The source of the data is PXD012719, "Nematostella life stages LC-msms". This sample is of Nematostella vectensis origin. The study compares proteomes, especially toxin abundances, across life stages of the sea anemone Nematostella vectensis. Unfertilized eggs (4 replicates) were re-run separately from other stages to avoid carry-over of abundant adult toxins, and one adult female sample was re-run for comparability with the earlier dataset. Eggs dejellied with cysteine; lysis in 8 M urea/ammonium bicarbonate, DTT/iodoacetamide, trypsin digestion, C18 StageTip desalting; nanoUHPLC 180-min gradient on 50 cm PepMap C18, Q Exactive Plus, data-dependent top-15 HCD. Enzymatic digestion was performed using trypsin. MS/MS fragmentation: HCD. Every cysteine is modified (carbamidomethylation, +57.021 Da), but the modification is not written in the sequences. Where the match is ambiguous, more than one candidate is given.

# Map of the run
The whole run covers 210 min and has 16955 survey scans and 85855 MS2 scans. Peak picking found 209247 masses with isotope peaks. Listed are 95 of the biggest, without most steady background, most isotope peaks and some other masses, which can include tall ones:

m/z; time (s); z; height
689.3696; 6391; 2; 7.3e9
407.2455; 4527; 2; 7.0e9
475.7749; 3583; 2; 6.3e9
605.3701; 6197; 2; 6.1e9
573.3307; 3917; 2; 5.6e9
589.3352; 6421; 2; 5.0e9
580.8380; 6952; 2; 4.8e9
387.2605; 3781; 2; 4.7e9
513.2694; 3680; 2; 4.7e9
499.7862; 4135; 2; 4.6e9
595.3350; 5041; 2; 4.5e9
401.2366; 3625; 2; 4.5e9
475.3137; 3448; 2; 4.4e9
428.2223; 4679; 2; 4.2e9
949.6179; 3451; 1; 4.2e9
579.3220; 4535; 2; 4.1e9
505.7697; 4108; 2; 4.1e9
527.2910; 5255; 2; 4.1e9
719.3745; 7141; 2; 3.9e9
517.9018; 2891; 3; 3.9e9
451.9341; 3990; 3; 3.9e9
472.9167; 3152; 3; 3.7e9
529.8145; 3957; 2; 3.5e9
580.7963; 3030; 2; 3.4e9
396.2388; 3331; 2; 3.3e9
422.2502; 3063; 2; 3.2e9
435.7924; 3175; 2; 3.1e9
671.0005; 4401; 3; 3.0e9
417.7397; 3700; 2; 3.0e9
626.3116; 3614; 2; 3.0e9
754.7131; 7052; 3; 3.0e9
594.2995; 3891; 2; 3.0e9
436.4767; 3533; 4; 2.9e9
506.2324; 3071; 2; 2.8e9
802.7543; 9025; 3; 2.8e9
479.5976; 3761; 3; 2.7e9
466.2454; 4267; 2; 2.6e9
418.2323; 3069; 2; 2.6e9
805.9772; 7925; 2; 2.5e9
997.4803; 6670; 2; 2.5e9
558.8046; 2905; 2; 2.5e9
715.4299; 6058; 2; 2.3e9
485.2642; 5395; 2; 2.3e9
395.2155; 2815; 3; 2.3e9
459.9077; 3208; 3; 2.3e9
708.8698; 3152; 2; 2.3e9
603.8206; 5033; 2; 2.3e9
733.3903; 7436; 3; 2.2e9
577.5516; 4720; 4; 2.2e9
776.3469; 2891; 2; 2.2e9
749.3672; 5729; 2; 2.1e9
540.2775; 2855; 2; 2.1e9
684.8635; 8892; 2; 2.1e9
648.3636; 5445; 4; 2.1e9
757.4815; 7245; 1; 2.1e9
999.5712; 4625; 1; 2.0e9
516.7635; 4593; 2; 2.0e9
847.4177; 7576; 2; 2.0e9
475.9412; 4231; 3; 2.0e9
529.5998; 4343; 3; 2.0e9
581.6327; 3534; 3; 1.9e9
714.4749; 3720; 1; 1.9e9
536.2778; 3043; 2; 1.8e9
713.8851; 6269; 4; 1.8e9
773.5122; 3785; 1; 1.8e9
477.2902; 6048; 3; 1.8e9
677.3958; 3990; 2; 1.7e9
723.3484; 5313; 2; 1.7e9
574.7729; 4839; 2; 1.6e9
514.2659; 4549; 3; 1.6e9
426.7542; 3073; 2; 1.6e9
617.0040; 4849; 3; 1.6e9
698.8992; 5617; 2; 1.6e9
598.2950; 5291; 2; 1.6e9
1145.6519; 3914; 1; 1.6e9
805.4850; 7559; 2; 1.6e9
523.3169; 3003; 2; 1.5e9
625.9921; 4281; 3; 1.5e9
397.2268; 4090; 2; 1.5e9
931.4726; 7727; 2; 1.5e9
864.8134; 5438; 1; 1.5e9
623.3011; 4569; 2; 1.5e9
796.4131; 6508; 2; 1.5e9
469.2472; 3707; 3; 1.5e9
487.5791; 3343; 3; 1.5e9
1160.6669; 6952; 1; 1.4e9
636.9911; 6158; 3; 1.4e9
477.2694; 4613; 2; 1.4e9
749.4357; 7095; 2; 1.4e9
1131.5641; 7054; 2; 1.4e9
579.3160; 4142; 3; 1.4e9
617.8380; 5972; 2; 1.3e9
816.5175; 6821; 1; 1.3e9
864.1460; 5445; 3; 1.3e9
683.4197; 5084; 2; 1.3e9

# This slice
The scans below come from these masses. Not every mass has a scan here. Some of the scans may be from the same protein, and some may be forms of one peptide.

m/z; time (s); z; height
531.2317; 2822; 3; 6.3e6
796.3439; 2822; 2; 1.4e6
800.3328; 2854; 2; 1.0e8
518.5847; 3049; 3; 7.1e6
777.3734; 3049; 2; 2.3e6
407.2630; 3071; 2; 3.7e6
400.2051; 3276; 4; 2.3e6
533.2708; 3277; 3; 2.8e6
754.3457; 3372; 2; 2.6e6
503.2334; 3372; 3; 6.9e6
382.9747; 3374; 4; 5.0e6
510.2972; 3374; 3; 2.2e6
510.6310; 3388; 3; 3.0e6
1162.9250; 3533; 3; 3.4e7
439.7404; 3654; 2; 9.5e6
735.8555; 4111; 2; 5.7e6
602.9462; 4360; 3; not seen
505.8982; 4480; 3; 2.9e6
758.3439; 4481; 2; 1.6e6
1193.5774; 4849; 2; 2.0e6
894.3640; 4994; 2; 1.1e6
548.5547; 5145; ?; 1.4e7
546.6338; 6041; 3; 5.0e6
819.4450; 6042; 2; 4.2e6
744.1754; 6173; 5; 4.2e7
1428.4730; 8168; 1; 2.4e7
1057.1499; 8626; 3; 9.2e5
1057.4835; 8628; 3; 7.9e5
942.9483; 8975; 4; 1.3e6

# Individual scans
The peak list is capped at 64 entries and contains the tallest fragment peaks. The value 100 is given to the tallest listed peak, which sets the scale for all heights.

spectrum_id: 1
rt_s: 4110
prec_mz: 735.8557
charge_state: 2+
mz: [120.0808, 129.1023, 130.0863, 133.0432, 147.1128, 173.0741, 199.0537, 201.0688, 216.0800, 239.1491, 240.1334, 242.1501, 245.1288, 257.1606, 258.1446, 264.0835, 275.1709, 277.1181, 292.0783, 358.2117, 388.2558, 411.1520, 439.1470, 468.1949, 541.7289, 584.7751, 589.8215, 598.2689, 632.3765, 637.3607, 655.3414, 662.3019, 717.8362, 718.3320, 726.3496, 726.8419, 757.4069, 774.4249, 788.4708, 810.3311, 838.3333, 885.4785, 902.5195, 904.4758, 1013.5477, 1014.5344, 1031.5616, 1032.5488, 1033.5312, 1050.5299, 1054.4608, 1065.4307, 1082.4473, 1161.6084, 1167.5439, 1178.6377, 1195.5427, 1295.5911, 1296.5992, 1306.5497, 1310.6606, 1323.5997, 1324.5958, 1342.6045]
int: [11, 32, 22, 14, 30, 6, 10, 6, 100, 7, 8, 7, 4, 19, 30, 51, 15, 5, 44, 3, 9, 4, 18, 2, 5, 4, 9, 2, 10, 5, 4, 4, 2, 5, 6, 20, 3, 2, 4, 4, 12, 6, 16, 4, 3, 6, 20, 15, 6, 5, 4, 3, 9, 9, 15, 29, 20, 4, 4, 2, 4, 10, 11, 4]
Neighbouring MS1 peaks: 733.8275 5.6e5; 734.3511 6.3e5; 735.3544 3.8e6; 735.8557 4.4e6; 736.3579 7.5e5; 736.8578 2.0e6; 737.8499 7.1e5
Hits: {"CMFENRPFLQK isolated at M+1": "high"}
From: Uncharacterized protein (NEMVEDRAFT_v1g244734, A7SEN9)
What each peak is:
ion	m/z
y(1)	147.11
y(2)	275.17
y(3)	388.26
y(5)	632.38
y(6)	788.47
y(7)	902.52
y(8)	1031.56
y(9)	1178.64
y(9)^2+	589.82
y(10)^2+	655.34
b(2)	292.08
b(3)	439.15
b(6)	838.33
b(7)^2+	468.19
b(8)	1082.45
b(8)^2+	541.73
b(9)	1195.54
b(9)^2+	598.27
b(10)	1323.60
b(10)^2+	662.30
y(1)-H2O	129.10
y(1)-NH3	130.09
y(2)-H2O	257.16
y(2)-NH3	258.14
y(8)-H2O	1013.55
y(8)-NH3	1014.53
y(9)-NH3	1161.61
b(8)-NH3	1065.43
a(1)	133.04
a(2)	264.08
a(3)	411.15
a(8)	1054.46
a(9)	1167.54
parent-H2O^2+	726.35
parent-NH3^2+	726.84
int(LQ)	242.15
int(PF)	245.13
int(FE)	277.12
int(PFL)	358.21
F immonium	120.08
b(10) M+1	1324.60

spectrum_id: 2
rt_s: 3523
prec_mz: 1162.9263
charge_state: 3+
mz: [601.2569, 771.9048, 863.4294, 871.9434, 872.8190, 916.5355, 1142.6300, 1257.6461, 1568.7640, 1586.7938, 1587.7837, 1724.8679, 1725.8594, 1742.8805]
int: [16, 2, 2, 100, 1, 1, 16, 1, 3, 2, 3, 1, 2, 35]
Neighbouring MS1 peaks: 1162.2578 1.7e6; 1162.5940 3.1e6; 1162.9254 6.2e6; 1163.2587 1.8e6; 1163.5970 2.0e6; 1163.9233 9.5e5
Hits: {"FHGYNVVDVNIITDRETGRPRGFGFVTFGSK isolated at M+1": "low"}
From: RRM domain-containing protein (NEMVEDRAFT_v1g76367, A7T3T1), if the peptide is right
What each peak is:
ion	m/z
y(16)	1742.88
y(16)^2+	871.94
b(14)	1587.78
y(16)-H2O	1724.87
b(5)-H2O	601.26
b(15)-H2O	1725.86
b(15)-H2O^2+	863.43

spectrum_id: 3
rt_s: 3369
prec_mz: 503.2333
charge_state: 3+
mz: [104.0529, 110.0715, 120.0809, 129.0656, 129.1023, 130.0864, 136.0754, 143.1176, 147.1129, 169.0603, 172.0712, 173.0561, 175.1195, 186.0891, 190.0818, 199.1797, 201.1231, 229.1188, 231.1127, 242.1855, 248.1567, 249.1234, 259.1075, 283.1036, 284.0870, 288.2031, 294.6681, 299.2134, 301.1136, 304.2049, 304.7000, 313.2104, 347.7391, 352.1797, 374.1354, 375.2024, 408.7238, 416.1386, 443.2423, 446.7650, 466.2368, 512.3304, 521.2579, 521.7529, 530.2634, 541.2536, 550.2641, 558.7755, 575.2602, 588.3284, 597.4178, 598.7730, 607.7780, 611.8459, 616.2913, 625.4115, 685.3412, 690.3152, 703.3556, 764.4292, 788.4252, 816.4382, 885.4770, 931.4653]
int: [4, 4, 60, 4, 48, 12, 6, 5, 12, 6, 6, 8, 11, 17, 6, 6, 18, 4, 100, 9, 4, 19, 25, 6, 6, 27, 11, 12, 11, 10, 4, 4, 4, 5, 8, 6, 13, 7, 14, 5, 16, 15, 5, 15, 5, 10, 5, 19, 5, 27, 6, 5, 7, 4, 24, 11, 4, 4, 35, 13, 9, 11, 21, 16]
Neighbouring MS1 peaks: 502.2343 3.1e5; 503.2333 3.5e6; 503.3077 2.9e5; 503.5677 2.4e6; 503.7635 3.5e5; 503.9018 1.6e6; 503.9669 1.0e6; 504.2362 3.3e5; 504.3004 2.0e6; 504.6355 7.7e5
Hits: {"EFDGQDLDGRPMK": "high"}
From: RRM domain-containing protein (NEMVEDRAFT_v1g76367, A7T3T1)
What each peak is:
ion	m/z
y(1)	147.11
y(3)	375.20
y(5)	588.33
y(5)^2+	294.67
y(6)	703.36
y(6)^2+	352.18
y(7)	816.44
y(7)^2+	408.72
y(8)	931.47
y(8)^2+	466.24
y(9)^2+	530.26
y(10)^2+	558.78
y(11)^2+	616.29
y(1)-H2O	129.10
y(1)-NH3	130.09
y(6)-H2O	685.34
y(9)-H2O^2+	521.26
y(9)-NH3^2+	521.75
y(10)-NH3^2+	550.26
y(11)-NH3^2+	607.78
b(2)-H2O	259.11
b(3)-H2O	374.14
a(2)	249.12
int(DG)	173.06
int(GQ)	186.09
int(DL-CO)	201.12
int(DL)	229.12
int(DGQ)	301.11
int(DGQD)	416.14
M immonium	104.05
F immonium	120.08

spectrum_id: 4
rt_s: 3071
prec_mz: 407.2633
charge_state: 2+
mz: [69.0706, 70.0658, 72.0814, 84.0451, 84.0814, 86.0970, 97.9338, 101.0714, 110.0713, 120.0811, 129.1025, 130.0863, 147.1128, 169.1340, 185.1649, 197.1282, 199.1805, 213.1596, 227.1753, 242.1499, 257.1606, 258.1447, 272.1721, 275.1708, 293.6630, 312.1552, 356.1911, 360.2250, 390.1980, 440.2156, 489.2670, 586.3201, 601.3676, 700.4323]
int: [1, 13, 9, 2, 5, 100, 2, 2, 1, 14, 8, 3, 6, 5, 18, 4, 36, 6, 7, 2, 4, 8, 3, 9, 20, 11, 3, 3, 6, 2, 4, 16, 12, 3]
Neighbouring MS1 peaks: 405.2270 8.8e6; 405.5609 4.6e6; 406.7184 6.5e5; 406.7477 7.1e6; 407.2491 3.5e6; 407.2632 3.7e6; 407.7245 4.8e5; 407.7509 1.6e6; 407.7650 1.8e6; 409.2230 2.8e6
Hits: {"IVLQNVK": "fairly high"}
From: Ferritin (NEMVEDRAFT_v1g191126, A7SLM6)
What each peak is:
ion	m/z
y(1)	147.11
y(3)	360.23
y(5)	601.37
y(6)	700.43
b(2)	213.16
y(1)-H2O	129.10
y(1)-NH3	130.09
a(2)	185.16
int(LQ)	242.15
int(LQN)	356.19
V immonium	72.08
Q-NH3 immonium	84.05
K-NH3 immonium	84.08
L/I immonium	86.10
Q immonium	101.07

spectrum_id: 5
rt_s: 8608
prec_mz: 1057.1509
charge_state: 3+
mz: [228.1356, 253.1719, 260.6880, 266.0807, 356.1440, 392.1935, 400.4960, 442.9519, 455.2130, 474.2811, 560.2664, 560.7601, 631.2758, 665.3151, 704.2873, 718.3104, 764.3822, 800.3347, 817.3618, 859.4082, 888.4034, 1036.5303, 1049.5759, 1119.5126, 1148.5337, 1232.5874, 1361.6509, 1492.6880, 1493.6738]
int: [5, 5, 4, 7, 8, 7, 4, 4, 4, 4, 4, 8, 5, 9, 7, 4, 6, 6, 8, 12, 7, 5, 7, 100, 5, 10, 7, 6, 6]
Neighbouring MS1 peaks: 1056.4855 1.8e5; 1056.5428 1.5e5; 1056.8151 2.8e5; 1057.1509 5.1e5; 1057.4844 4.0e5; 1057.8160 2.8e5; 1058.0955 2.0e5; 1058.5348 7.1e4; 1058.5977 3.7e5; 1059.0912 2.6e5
Hits: {"ACMNQVLAMQTGQELMEIPEEVCLMNK isolated at M+2": "fairly high"}
From: Class II aldolase/adducin N-terminal domain-containing protein (NEMVEDRAFT_v1g97774, A7RYC2)
What each peak is:
ion	m/z
y(3)	392.19
y(5)	665.32
y(6)	764.38
y(9)	1119.51
y(9)^2+	560.27
y(10)	1232.59
y(11)	1361.65
y(12)	1492.69
b(6)	704.29
b(7)	817.36
b(8)	888.40
y(14)-NH3^2+	859.41
b(7)-NH3	800.33
int(QV)	228.14
int(PEE)	356.14
int(PEEV)	455.21

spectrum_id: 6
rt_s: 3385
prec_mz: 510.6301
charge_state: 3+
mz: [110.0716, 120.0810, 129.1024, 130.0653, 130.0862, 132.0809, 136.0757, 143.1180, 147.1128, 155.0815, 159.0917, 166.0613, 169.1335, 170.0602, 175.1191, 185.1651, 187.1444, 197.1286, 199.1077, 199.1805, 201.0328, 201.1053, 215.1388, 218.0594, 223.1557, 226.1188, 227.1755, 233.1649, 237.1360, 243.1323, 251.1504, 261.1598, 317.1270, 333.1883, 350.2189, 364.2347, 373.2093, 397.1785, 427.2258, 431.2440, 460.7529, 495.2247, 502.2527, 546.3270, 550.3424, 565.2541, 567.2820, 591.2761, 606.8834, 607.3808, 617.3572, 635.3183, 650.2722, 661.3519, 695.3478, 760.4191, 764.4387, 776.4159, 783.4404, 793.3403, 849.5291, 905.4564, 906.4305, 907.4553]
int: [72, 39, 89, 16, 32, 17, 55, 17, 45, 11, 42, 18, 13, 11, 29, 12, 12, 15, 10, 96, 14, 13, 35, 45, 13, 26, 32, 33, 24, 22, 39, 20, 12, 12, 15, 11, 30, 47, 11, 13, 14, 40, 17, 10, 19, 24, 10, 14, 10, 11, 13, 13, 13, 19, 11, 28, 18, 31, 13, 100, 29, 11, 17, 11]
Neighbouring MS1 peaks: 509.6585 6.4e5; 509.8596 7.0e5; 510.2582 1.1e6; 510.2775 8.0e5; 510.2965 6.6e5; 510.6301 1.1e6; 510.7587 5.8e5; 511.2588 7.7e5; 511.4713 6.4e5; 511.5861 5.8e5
Hits: {"GCVIHLPHLLNKK isolated at M+1": "fairly high"}
From: JmjC domain-containing protein (NEMVEDRAFT_v1g242274, A7S1Y1)
What each peak is:
ion	m/z
y(1)	147.11
y(7)	849.53
y(9)^2+	550.34
y(10)^2+	606.88
b(2)	218.06
b(3)	317.13
y(1)-H2O	129.10
y(1)-NH3	130.09
H immonium	110.07
y(10)^2+ M+1	607.38

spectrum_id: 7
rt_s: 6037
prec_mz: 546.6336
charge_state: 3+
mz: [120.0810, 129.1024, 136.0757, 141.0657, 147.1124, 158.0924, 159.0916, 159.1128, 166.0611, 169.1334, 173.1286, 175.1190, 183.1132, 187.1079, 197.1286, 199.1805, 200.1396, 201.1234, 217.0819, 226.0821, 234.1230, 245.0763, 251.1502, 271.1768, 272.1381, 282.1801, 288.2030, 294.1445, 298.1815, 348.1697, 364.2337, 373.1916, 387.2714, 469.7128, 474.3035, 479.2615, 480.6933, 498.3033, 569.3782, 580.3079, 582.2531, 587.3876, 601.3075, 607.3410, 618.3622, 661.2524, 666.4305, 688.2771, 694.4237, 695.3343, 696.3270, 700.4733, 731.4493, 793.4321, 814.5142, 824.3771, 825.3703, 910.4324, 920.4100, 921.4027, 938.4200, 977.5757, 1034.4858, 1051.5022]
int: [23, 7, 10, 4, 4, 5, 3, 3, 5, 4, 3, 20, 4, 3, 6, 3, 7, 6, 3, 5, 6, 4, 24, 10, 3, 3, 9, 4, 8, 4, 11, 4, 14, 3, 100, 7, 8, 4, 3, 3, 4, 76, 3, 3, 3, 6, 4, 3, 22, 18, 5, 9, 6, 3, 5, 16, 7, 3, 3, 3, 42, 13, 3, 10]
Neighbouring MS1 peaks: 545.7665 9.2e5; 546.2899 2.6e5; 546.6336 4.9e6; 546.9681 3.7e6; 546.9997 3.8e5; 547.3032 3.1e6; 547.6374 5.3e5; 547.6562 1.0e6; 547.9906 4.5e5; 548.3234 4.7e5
Hits: {"IHLDTDENLLSVIR": "high"}
From: JmjC domain-containing protein (NEMVEDRAFT_v1g242274, A7S1Y1)
What each peak is:
ion	m/z
y(1)	175.12
y(2)	288.20
y(3)	387.27
y(4)	474.30
y(5)	587.39
y(6)	700.47
y(7)	814.51
b(2)	251.15
b(3)	364.23
b(4)	479.26
b(5)	580.31
b(6)	695.33
b(6)^2+	348.17
b(7)	824.38
b(8)	938.42
b(8)^2+	469.71
b(9)	1051.50
y(1)-NH3	158.09
y(2)-NH3	271.18
y(5)-H2O	569.38
b(8)-H2O	920.41
b(8)-NH3	921.40
b(9)-NH3	1034.49
a(8)	910.43
int(SV-CO)	159.11
int(LS-CO)	173.13
int(LS-H2O)	183.11
int(SV)	187.11
int(LS)	201.12
int(DT)	217.08
int(DE)	245.08

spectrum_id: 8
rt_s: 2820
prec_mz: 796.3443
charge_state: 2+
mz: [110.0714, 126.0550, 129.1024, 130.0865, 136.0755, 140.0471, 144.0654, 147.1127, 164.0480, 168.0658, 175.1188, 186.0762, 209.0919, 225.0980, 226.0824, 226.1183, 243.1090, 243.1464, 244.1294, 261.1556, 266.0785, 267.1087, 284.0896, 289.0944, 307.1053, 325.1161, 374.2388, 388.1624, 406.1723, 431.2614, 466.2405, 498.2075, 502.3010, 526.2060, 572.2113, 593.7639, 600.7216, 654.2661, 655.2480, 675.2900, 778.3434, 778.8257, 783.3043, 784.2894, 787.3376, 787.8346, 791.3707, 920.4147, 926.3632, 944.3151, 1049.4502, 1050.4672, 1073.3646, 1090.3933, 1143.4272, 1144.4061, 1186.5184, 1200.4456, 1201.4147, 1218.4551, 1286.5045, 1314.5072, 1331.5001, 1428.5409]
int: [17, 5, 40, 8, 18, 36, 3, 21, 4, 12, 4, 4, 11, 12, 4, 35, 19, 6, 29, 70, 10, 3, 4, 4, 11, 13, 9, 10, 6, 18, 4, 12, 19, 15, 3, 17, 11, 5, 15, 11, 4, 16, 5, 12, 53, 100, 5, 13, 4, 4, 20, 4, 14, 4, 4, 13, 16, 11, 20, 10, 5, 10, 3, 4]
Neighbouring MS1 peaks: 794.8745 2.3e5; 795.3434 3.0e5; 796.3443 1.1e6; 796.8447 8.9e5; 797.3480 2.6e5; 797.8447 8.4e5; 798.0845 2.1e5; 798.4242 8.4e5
Hits: {"QNYHEECEAGINK": "high"}
From: Ferritin (NEMVEDRAFT_v1g191126, A7SLM6)
What each peak is:
ion	m/z
y(1)	147.11
y(2)	261.16
y(3)	374.24
y(4)	431.26
y(5)	502.30
y(7)	791.37
y(8)	920.41
y(9)	1049.45
y(10)	1186.52
y(10)^2+	593.76
y(11)^2+	675.29
b(2)	243.11
b(3)	406.17
b(8)	1090.39
b(10)	1218.46
y(1)-H2O	129.10
y(1)-NH3	130.09
y(2)-H2O	243.15
y(2)-NH3	244.13
b(2)-H2O	225.10
b(2)-NH3	226.08
b(3)-H2O	388.16
b(4)-NH3	526.21
b(5)-H2O	654.27
b(5)-NH3	655.25
b(6)-H2O	783.30
b(6)-NH3	784.29
b(7)-NH3	944.32
b(8)-NH3	1073.36
b(9)-H2O	1143.43
b(9)-NH3	1144.41
b(9)-H2O^2+	572.21
b(10)-H2O	1200.45
b(10)-NH3	1201.41
b(10)-H2O^2+	600.72
b(11)-NH3	1314.51
b(12)-NH3	1428.54
parent-H2O^2+	787.34
parent-NH3^2+	787.83
int(HE)	267.11
H immonium	110.07
Y immonium	136.08

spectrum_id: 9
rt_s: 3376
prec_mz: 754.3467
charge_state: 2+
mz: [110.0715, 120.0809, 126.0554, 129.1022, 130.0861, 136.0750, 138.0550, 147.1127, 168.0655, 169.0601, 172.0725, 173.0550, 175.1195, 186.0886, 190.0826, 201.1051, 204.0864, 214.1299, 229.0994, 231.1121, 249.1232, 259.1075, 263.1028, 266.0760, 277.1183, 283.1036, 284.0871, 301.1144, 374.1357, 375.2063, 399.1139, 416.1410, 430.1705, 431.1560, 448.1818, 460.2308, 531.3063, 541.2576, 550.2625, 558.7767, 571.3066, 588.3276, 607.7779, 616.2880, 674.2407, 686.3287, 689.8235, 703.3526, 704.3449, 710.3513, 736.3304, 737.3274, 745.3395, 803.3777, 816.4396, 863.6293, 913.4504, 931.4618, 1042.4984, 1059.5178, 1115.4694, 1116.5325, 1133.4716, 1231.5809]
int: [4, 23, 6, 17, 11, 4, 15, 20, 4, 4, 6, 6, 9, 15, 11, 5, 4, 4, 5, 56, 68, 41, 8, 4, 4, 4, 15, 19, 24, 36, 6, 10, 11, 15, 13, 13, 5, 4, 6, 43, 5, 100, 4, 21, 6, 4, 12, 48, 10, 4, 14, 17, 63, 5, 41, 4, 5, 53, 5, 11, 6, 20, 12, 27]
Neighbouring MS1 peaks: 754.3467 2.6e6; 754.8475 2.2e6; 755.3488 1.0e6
The same neutral mass as scan 3, in a different charge state and at about the same time. The peaks in common include scan 3's y(1), y(3), y(5), y(6), y(7), y(8), y(10)^2+ and y(11)^2+.
Hits: {"EFDGQDLDGRPMK": "high"}
From: RRM domain-containing protein (NEMVEDRAFT_v1g76367, A7T3T1)
What each peak is:
ion	m/z
y(1)	147.11
y(3)	375.21
y(4)	531.31
y(5)	588.33
y(6)	703.35
y(7)	816.44
y(8)	931.46
y(9)	1059.52
y(10)	1116.53
y(10)^2+	558.78
y(11)	1231.58
y(11)^2+	616.29
y(12)^2+	689.82
b(2)	277.12
b(10)	1133.47
y(1)-H2O	129.10
y(1)-NH3	130.09
y(5)-NH3	571.31
y(6)-NH3	686.33
y(8)-H2O	913.45
y(9)-NH3	1042.50
y(10)-NH3^2+	550.26
y(11)-NH3^2+	607.78
b(2)-H2O	259.11
b(3)-H2O	374.14
b(4)-H2O	431.16
b(6)-H2O	674.24
b(10)-H2O	1115.47
a(2)	249.12
parent-H2O^2+	745.34
int(DG)	173.06
int(GQ)	186.09
int(PM-CO)	201.11
int(GR)	214.13
int(PM)	229.10
int(FD)	263.10
int(DGQ)	301.11
int(DGQD)	416.14
int(FDGQ)	448.18
F immonium	120.08

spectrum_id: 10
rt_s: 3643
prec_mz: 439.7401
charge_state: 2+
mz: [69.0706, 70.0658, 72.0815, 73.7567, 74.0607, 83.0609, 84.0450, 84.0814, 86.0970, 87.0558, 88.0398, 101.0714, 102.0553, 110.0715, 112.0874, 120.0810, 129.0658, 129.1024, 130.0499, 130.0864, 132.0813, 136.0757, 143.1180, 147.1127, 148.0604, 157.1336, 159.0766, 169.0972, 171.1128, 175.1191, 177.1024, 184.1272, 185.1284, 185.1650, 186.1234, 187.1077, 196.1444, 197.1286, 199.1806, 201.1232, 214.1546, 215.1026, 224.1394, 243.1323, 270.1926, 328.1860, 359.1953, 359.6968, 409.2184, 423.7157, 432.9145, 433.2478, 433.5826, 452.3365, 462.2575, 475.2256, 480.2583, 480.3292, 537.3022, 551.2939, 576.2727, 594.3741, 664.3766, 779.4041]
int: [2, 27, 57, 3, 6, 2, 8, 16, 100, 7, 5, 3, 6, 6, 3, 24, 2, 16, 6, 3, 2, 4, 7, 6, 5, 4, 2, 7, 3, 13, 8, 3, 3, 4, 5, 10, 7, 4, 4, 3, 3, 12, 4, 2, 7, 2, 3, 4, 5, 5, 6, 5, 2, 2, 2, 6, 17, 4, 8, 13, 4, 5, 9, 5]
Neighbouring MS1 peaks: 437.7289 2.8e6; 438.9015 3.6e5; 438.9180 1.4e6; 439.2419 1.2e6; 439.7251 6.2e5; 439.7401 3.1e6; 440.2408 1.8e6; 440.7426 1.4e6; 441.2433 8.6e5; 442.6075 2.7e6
Hits: {"VDLAAAYR": "high"}
From: Class II aldolase/adducin N-terminal domain-containing protein (NEMVEDRAFT_v1g97774, A7RYC2)
What each peak is:
ion	m/z
y(1)	175.12
y(3)	409.22
y(4)	480.26
y(5)	551.29
y(6)	664.38
y(7)	779.40
b(2)	215.10
b(3)	328.19
a(2)	187.11
int(LA-CO)	157.13
int(LA)	185.13
V immonium	72.08
L/I immonium	86.10
D immonium	88.04
R-NH3 immonium	112.09
Y immonium	136.08

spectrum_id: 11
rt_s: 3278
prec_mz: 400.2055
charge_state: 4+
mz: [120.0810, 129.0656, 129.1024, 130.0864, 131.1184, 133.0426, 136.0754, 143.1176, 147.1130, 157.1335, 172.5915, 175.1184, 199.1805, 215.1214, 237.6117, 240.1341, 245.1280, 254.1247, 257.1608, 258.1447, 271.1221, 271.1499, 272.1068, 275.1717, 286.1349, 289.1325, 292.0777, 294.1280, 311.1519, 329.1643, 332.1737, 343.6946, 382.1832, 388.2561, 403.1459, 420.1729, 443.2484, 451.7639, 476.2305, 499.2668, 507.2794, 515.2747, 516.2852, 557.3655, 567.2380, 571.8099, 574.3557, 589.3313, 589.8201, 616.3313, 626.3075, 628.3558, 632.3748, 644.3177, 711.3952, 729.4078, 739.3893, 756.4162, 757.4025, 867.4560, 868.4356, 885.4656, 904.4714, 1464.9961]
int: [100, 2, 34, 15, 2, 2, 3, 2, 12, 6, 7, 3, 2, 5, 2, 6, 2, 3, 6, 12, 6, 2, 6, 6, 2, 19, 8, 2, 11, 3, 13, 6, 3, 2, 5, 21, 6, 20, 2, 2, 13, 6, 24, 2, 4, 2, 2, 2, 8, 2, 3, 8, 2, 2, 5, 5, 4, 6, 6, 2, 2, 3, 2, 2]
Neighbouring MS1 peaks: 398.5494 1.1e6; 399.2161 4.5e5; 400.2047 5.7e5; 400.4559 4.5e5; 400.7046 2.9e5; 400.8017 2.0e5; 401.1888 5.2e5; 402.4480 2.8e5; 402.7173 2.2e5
Hits: {"KCMFENRPFLQK": "high"}
From: Uncharacterized protein (NEMVEDRAFT_v1g244734, A7SEN9)
What each peak is:
ion	m/z
y(1)	147.11
y(2)	275.17
y(3)	388.26
y(5)	632.37
y(7)^2+	451.76
y(8)^2+	516.29
y(9)^2+	589.82
b(2)	289.13
b(3)	420.17
b(4)	567.24
y(1)-H2O	129.10
y(1)-NH3	130.09
y(2)-H2O	257.16
y(2)-NH3	258.14
y(7)-NH3^2+	443.25
y(8)-H2O^2+	507.28
b(2)-H2O	271.12
b(2)-NH3	272.11
b(3)-NH3	403.15
int(PF)	245.13
int(NR)	271.15
int(CM)	292.08
int(NRPF)	515.27
F immonium	120.08
C(cam) immonium	133.04

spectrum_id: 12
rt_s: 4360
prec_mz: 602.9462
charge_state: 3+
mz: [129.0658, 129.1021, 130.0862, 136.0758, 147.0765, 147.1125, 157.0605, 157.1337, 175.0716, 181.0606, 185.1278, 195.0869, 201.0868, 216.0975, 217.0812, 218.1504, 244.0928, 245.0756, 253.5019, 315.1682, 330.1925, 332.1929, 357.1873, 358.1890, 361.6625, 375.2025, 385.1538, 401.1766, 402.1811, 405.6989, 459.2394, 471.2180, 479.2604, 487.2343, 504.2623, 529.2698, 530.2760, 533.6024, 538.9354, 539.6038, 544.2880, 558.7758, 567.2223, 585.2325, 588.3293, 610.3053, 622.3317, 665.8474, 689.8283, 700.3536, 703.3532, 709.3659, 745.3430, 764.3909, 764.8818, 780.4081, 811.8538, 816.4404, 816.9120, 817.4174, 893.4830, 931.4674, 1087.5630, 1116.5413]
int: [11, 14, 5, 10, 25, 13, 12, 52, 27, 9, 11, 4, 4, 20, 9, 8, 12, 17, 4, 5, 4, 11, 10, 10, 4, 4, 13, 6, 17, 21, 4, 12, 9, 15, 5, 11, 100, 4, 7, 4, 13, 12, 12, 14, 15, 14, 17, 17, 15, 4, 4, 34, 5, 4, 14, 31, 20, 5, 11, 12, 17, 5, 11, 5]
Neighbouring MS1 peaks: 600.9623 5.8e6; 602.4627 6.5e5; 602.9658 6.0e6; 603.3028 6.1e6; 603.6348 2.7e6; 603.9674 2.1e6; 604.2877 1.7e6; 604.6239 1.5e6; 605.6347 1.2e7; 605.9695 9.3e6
Compared with scan 9, the neutral mass is about 299.14 Da heavier. Shared peaks include that scan's y(3), y(5), y(6), y(7), y(8), y(10), y(10)^2+ and y(12)^2+.
Hits: {"AIDEFDGQDLDGRPMK": "high"}
From: RRM domain-containing protein (NEMVEDRAFT_v1g76367, A7T3T1)
What each peak is:
ion	m/z
y(1)	147.11
y(3)	375.20
y(5)	588.33
y(6)	703.35
y(7)	816.44
y(8)	931.47
y(9)^2+	530.28
y(10)	1116.54
y(10)^2+	558.78
y(12)^2+	689.83
y(14)^2+	811.85
b(2)	185.13
y(1)-H2O	129.10
y(1)-NH3	130.09
y(13)-H2O^2+	745.34
a(2)	157.13
Probably mixed in: SSSQSSGVGHLGIMFNAK [z=3] - b(2) 175.07, y(2) 218.15, y(3) 332.19, y(4) 479.26, y(7) 780.41, y(10) 1087.56

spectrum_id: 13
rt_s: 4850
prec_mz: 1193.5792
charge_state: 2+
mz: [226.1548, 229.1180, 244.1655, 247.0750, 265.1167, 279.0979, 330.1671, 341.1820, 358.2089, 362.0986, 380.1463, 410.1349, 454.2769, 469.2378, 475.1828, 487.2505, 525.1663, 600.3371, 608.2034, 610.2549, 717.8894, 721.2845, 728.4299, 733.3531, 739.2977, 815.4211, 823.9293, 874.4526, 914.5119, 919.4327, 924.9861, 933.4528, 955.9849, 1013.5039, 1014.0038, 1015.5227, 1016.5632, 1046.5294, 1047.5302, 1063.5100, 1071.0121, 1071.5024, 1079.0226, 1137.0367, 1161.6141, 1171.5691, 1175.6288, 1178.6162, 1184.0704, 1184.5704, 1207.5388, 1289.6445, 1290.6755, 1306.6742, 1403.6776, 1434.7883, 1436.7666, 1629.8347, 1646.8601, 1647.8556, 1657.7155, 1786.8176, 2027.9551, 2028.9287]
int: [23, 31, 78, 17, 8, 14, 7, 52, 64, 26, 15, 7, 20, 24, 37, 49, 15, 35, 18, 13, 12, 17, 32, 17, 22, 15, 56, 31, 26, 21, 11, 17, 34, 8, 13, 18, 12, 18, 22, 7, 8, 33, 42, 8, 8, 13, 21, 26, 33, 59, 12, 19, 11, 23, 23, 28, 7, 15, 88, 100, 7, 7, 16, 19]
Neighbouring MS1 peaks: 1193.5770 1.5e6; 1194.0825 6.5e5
Hits: not identified

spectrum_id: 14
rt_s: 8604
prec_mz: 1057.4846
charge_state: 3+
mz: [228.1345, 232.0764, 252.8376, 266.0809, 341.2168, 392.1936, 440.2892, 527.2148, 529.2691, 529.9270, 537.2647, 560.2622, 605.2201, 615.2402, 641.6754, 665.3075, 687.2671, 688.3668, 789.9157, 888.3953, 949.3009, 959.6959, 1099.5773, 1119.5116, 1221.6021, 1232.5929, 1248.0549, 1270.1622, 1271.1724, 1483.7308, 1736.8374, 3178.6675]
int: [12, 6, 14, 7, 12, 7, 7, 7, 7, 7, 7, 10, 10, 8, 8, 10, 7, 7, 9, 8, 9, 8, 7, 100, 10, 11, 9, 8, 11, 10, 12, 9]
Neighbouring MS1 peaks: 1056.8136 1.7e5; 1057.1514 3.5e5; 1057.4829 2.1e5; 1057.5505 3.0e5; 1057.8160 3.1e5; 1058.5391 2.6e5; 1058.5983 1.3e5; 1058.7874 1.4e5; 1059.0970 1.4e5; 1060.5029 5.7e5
Hits: {"ACMNQVLAMQTGQELMEIPEEVCLMNK isolated at M+3": "fairly high"}
From: Class II aldolase/adducin N-terminal domain-containing protein (NEMVEDRAFT_v1g97774, A7RYC2)
What each peak is:
ion	m/z
y(3)	392.19
y(5)	665.31
y(9)	1119.51
y(9)^2+	560.26
y(10)	1232.59
b(2)	232.08
b(5)	605.22
b(8)	888.40
b(6)-NH3	687.27
int(QV)	228.13
int(QVL)	341.22
int(PEEVC)	615.24

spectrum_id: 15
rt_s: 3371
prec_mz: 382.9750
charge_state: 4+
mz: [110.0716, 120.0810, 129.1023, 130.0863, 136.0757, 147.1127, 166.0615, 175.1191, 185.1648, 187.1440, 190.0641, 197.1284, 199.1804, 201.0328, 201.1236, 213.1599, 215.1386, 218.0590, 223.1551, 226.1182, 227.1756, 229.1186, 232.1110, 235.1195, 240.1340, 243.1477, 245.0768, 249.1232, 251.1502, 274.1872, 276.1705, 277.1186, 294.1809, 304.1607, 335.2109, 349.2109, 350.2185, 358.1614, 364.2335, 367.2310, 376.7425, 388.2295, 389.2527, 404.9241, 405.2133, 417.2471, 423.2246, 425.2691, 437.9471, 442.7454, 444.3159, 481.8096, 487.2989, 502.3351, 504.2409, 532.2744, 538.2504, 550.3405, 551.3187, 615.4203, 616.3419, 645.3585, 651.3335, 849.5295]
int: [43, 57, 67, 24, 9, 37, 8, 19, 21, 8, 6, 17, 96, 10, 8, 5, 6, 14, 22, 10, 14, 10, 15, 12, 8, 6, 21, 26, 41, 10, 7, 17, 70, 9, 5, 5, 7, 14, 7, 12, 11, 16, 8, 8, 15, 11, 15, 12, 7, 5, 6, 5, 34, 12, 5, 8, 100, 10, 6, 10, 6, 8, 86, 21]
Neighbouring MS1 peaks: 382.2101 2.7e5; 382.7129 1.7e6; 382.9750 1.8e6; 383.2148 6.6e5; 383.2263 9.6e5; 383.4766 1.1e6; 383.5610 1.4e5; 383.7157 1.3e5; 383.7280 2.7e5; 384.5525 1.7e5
Hits: {"GCVIHLPHLLNKK": "high"}
From: JmjC domain-containing protein (NEMVEDRAFT_v1g242274, A7S1Y1)
What each peak is:
ion	m/z
y(1)	147.11
y(3)	389.25
y(4)	502.34
y(5)	615.42
y(6)^2+	376.74
y(7)	849.53
y(7)^2+	425.27
y(8)^2+	481.81
y(9)^2+	550.34
y(9)^3+	367.23
y(10)^3+	404.92
y(11)^3+	437.95
b(2)	218.06
y(1)-H2O	129.10
y(1)-NH3	130.09
a(2)	190.06
H immonium	110.07

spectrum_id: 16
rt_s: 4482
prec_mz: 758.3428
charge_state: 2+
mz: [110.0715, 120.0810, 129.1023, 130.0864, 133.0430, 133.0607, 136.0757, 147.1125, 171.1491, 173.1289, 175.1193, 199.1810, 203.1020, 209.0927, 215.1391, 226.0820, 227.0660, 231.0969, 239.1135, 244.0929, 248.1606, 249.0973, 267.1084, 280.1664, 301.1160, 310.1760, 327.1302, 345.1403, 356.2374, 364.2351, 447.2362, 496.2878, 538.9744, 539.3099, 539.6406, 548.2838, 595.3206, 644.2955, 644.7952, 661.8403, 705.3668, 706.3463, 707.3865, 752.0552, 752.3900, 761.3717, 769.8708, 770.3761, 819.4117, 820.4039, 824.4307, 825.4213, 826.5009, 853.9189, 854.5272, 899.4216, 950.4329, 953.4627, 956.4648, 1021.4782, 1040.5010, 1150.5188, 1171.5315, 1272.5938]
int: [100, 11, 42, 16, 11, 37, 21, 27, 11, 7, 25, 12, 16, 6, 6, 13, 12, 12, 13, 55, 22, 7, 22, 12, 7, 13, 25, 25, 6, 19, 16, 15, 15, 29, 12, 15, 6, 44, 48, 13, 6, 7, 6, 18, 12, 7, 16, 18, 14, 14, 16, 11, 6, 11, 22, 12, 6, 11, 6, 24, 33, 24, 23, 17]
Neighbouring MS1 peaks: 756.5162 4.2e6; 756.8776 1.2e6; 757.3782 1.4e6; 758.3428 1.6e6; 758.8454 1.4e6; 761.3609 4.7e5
Hits: {"DQTMSEYLTHYK": "high"}
From: JmjC domain-containing protein (NEMVEDRAFT_v1g242274, A7S1Y1)
What each peak is:
ion	m/z
y(1)	147.11
y(2)	310.18
y(3)	447.24
y(4)	548.28
y(6)	824.43
y(7)	953.46
y(8)	1040.50
y(9)	1171.53
y(10)	1272.59
b(2)	244.09
b(3)	345.14
y(1)-H2O	129.10
y(1)-NH3	130.09
b(2)-H2O	226.08
b(2)-NH3	227.07
b(3)-H2O	327.13
H immonium	110.07
Y immonium	136.08

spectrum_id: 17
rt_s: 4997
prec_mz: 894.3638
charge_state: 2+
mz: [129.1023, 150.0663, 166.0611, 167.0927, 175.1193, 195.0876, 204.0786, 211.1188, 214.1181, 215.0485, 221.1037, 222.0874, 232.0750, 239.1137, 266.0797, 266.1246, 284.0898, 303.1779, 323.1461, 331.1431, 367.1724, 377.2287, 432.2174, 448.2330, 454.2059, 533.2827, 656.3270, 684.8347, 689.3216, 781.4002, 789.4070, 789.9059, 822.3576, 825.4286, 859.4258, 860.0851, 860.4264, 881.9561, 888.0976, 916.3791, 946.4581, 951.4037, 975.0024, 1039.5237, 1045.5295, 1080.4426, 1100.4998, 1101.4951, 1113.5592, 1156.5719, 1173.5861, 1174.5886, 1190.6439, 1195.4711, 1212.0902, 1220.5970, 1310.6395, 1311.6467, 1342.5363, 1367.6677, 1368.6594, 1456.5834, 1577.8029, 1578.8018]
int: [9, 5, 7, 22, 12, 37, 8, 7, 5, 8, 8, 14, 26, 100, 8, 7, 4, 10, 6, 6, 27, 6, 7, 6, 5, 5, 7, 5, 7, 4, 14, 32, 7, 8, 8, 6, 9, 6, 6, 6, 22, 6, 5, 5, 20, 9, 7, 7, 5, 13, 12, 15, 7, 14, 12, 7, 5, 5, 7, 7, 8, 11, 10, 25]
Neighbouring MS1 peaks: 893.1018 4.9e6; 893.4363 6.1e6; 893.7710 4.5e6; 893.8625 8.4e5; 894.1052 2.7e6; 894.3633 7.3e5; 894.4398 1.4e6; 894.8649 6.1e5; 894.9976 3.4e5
Hits: {"ACVNFDEENMECLR isolated at M+1": "high"}
From: JmjC domain-containing protein (NEMVEDRAFT_v1g242274, A7S1Y1)
What each peak is:
ion	m/z
y(1)	175.12
y(3)	448.23
y(6)	822.36
y(7)	951.40
y(8)	1080.44
y(9)	1195.47
y(10)	1342.54
y(11)	1456.58
b(2)	232.08
b(3)	331.14
a(2)	204.08

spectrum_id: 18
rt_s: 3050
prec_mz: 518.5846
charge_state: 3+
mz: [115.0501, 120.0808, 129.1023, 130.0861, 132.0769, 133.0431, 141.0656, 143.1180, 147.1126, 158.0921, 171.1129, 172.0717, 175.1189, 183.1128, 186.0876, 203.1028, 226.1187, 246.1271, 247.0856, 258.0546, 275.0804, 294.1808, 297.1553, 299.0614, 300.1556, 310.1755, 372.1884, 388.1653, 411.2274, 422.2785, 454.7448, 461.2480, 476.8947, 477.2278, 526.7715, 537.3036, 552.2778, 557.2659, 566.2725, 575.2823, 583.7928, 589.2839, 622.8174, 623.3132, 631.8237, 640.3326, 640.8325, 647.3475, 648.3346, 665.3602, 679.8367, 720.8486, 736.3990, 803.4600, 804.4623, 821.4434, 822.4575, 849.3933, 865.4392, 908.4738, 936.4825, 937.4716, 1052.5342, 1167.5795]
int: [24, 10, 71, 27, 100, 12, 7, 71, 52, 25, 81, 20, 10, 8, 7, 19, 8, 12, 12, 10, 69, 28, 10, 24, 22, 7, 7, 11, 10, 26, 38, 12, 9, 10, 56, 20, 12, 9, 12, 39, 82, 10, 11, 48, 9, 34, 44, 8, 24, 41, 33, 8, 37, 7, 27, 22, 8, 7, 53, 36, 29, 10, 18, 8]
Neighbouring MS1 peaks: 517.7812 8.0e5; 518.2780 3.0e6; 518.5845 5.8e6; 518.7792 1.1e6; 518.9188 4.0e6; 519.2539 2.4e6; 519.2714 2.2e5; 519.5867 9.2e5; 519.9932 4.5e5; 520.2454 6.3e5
Hits: {"NCLNGSSGVQDKFK": "high"}
From: Uncharacterized protein (NEMVEDRAFT_v1g244734, A7SEN9)
What each peak is:
ion	m/z
y(1)	147.11
y(2)	294.18
y(3)	422.28
y(4)	537.30
y(5)	665.36
y(7)	821.44
y(7)^2+	411.23
y(8)	908.47
y(8)^2+	454.74
y(10)	1052.53
y(10)^2+	526.77
y(11)^2+	583.79
y(12)^2+	640.33
b(2)	275.08
b(3)	388.17
y(1)-H2O	129.10
y(1)-NH3	130.09
y(5)-H2O	647.35
y(5)-NH3	648.33
y(11)-NH3^2+	575.28
y(12)-NH3^2+	631.82
b(2)-NH3	258.05
a(2)	247.09
int(NG)	172.07
int(QDK)	372.19
F immonium	120.08
C(cam) immonium	133.04
y(12)^2+ M+1	640.83

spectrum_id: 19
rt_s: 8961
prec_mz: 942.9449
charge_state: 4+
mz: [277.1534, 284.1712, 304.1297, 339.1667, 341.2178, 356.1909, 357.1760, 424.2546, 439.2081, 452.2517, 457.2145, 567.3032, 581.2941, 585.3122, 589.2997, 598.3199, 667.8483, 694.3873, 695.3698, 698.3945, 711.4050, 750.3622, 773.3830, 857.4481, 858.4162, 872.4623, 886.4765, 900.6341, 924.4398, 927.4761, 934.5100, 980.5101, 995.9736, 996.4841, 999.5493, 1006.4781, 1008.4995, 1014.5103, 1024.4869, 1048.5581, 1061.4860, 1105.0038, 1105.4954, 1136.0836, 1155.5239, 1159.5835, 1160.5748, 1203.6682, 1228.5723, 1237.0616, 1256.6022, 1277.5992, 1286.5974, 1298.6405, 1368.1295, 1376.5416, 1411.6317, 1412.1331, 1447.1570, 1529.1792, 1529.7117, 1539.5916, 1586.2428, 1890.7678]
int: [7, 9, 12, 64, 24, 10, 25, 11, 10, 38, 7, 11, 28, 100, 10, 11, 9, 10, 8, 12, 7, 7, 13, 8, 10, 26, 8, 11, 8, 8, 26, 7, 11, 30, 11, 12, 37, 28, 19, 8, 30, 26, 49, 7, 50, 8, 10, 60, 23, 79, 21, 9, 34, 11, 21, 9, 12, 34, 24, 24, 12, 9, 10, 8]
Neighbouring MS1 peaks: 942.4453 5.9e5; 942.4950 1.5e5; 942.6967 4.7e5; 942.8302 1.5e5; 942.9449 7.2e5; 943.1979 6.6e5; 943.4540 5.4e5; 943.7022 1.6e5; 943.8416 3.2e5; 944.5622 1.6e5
Hits: {"QINLELYASYVYTSMACYFDREDVHLPGFHK isolated at M+2": "medium", "Q[+0.9840]INLELYASYVYTSMACYFDREDVHLPGFHK isolated at M+1": "very low", "QIN[+0.9840]LELYASYVYTSMACYFDREDVHLPGFHK isolated at M+1": "very low"}
From: Ferritin (NEMVEDRAFT_v1g191126, A7SLM6)
What each peak is (best match):
ion	m/z
y(2)	284.17
y(5)	585.31
y(6)	698.39
y(8)	934.51
y(11)^2+	667.85
y(16)^2+	995.97
y(17)^2+	1061.49
y(18)^2+	1105.00
y(19)^2+	1155.52
y(20)^2+	1237.06
y(21)^2+	1286.60
y(22)^2+	1368.13
y(23)^2+	1411.63
y(24)^2+	1447.16
b(3)	356.19
b(5)	598.32
b(6)	711.41
y(10)-H2O	1160.57
y(21)-H2O^2+	1277.60
b(3)-NH3	339.17
b(4)-NH3	452.25
b(5)-NH3	581.29
b(6)-NH3	694.39
b(7)-NH3	857.45
b(8)-H2O	927.48
b(9)-H2O	1014.51
int(LY)	277.15
int(INL)	341.22
int(NLE)	357.18
int(PGFH)	439.21
y(16)^2+ M+1	996.48
y(23)^2+ M+1	1412.13

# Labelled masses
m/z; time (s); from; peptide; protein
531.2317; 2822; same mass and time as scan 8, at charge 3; QNYHEECEAGINK; Ferritin (A7SLM6)
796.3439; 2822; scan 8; QNYHEECEAGINK; Ferritin (A7SLM6)
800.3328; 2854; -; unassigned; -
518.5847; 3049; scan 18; NCLNGSSGVQDKFK; Uncharacterized protein (A7SEN9)
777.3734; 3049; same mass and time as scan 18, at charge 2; NCLNGSSGVQDKFK; Uncharacterized protein (A7SEN9)
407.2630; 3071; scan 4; IVLQNVK; Ferritin (A7SLM6)
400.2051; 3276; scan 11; KCMFENRPFLQK; Uncharacterized protein (A7SEN9)
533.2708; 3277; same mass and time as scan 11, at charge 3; KCMFENRPFLQK; Uncharacterized protein (A7SEN9)
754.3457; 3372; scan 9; EFDGQDLDGRPMK; RRM domain-containing protein (A7T3T1)
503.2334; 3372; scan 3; EFDGQDLDGRPMK; RRM domain-containing protein (A7T3T1)
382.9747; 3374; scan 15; GCVIHLPHLLNKK; JmjC domain-containing protein (A7S1Y1)
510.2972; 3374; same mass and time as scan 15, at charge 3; GCVIHLPHLLNKK; JmjC domain-containing protein (A7S1Y1)
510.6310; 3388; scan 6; GCVIHLPHLLNKK isolated at M+1; JmjC domain-containing protein (A7S1Y1)
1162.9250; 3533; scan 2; FHGYNVVDVNIITDRETGRPRGFGFVTFGSK isolated at M+1 (only a guess); RRM domain-containing protein (A7T3T1), if the peptide is right
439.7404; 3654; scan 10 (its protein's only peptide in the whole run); VDLAAAYR; Class II aldolase/adducin N-terminal domain-containing protein (A7RYC2) (rests on one peptide)
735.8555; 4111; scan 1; CMFENRPFLQK isolated at M+1; Uncharacterized protein (A7SEN9)
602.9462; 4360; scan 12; AIDEFDGQDLDGRPMK; RRM domain-containing protein (A7T3T1)
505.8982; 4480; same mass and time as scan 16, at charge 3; DQTMSEYLTHYK; JmjC domain-containing protein (A7S1Y1)
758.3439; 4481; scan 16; DQTMSEYLTHYK; JmjC domain-containing protein (A7S1Y1)
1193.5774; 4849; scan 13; unassigned; -
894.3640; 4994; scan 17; ACVNFDEENMECLR isolated at M+1; JmjC domain-containing protein (A7S1Y1)
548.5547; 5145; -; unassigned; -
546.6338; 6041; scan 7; IHLDTDENLLSVIR; JmjC domain-containing protein (A7S1Y1)
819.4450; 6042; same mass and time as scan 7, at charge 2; IHLDTDENLLSVIR; JmjC domain-containing protein (A7S1Y1)
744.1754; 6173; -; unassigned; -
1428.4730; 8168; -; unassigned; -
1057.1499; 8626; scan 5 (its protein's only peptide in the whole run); ACMNQVLAMQTGQELMEIPEEVCLMNK isolated at M+2; Class II aldolase/adducin N-terminal domain-containing protein (A7RYC2) (rests on one peptide)
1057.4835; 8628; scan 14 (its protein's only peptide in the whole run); ACMNQVLAMQTGQELMEIPEEVCLMNK isolated at M+3; Class II aldolase/adducin N-terminal domain-containing protein (A7RYC2) (rests on one peptide)
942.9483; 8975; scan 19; QINLELYASYVYTSMACYFDREDVHLPGFHK isolated at M+2 (uncertain); Ferritin (A7SLM6)

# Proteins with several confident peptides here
- Scans 1, 11 and 18: 3 peptides of Uncharacterized protein (NEMVEDRAFT_v1g244734, A7SEN9). These scans cover residues 92-105 and 112-123 of its 348 residues.
- Scans 3, 9 and 12: 2 peptides of RRM domain-containing protein (NEMVEDRAFT_v1g76367, A7T3T1). These scans cover residues 63-78 of its 88 residues. Scan 2 may belong here too.
- Scans 4, 8 and 19: 3 peptides of Ferritin (NEMVEDRAFT_v1g191126, A7SLM6). These scans cover residues 6-49 and 76-82 of its 171 residues.
- Scans 5, 10 and 14: 2 peptides of Class II aldolase/adducin N-terminal domain-containing protein (NEMVEDRAFT_v1g97774, A7RYC2). These scans cover residues 11-18 and 189-215 of its 244 residues.
- Scans 6, 7, 15, 16 and 17: 4 peptides of JmjC domain-containing protein (NEMVEDRAFT_v1g242274, A7S1Y1). These scans cover residues 153-164, 212-225, 452-465 and 478-490 of its 513 residues.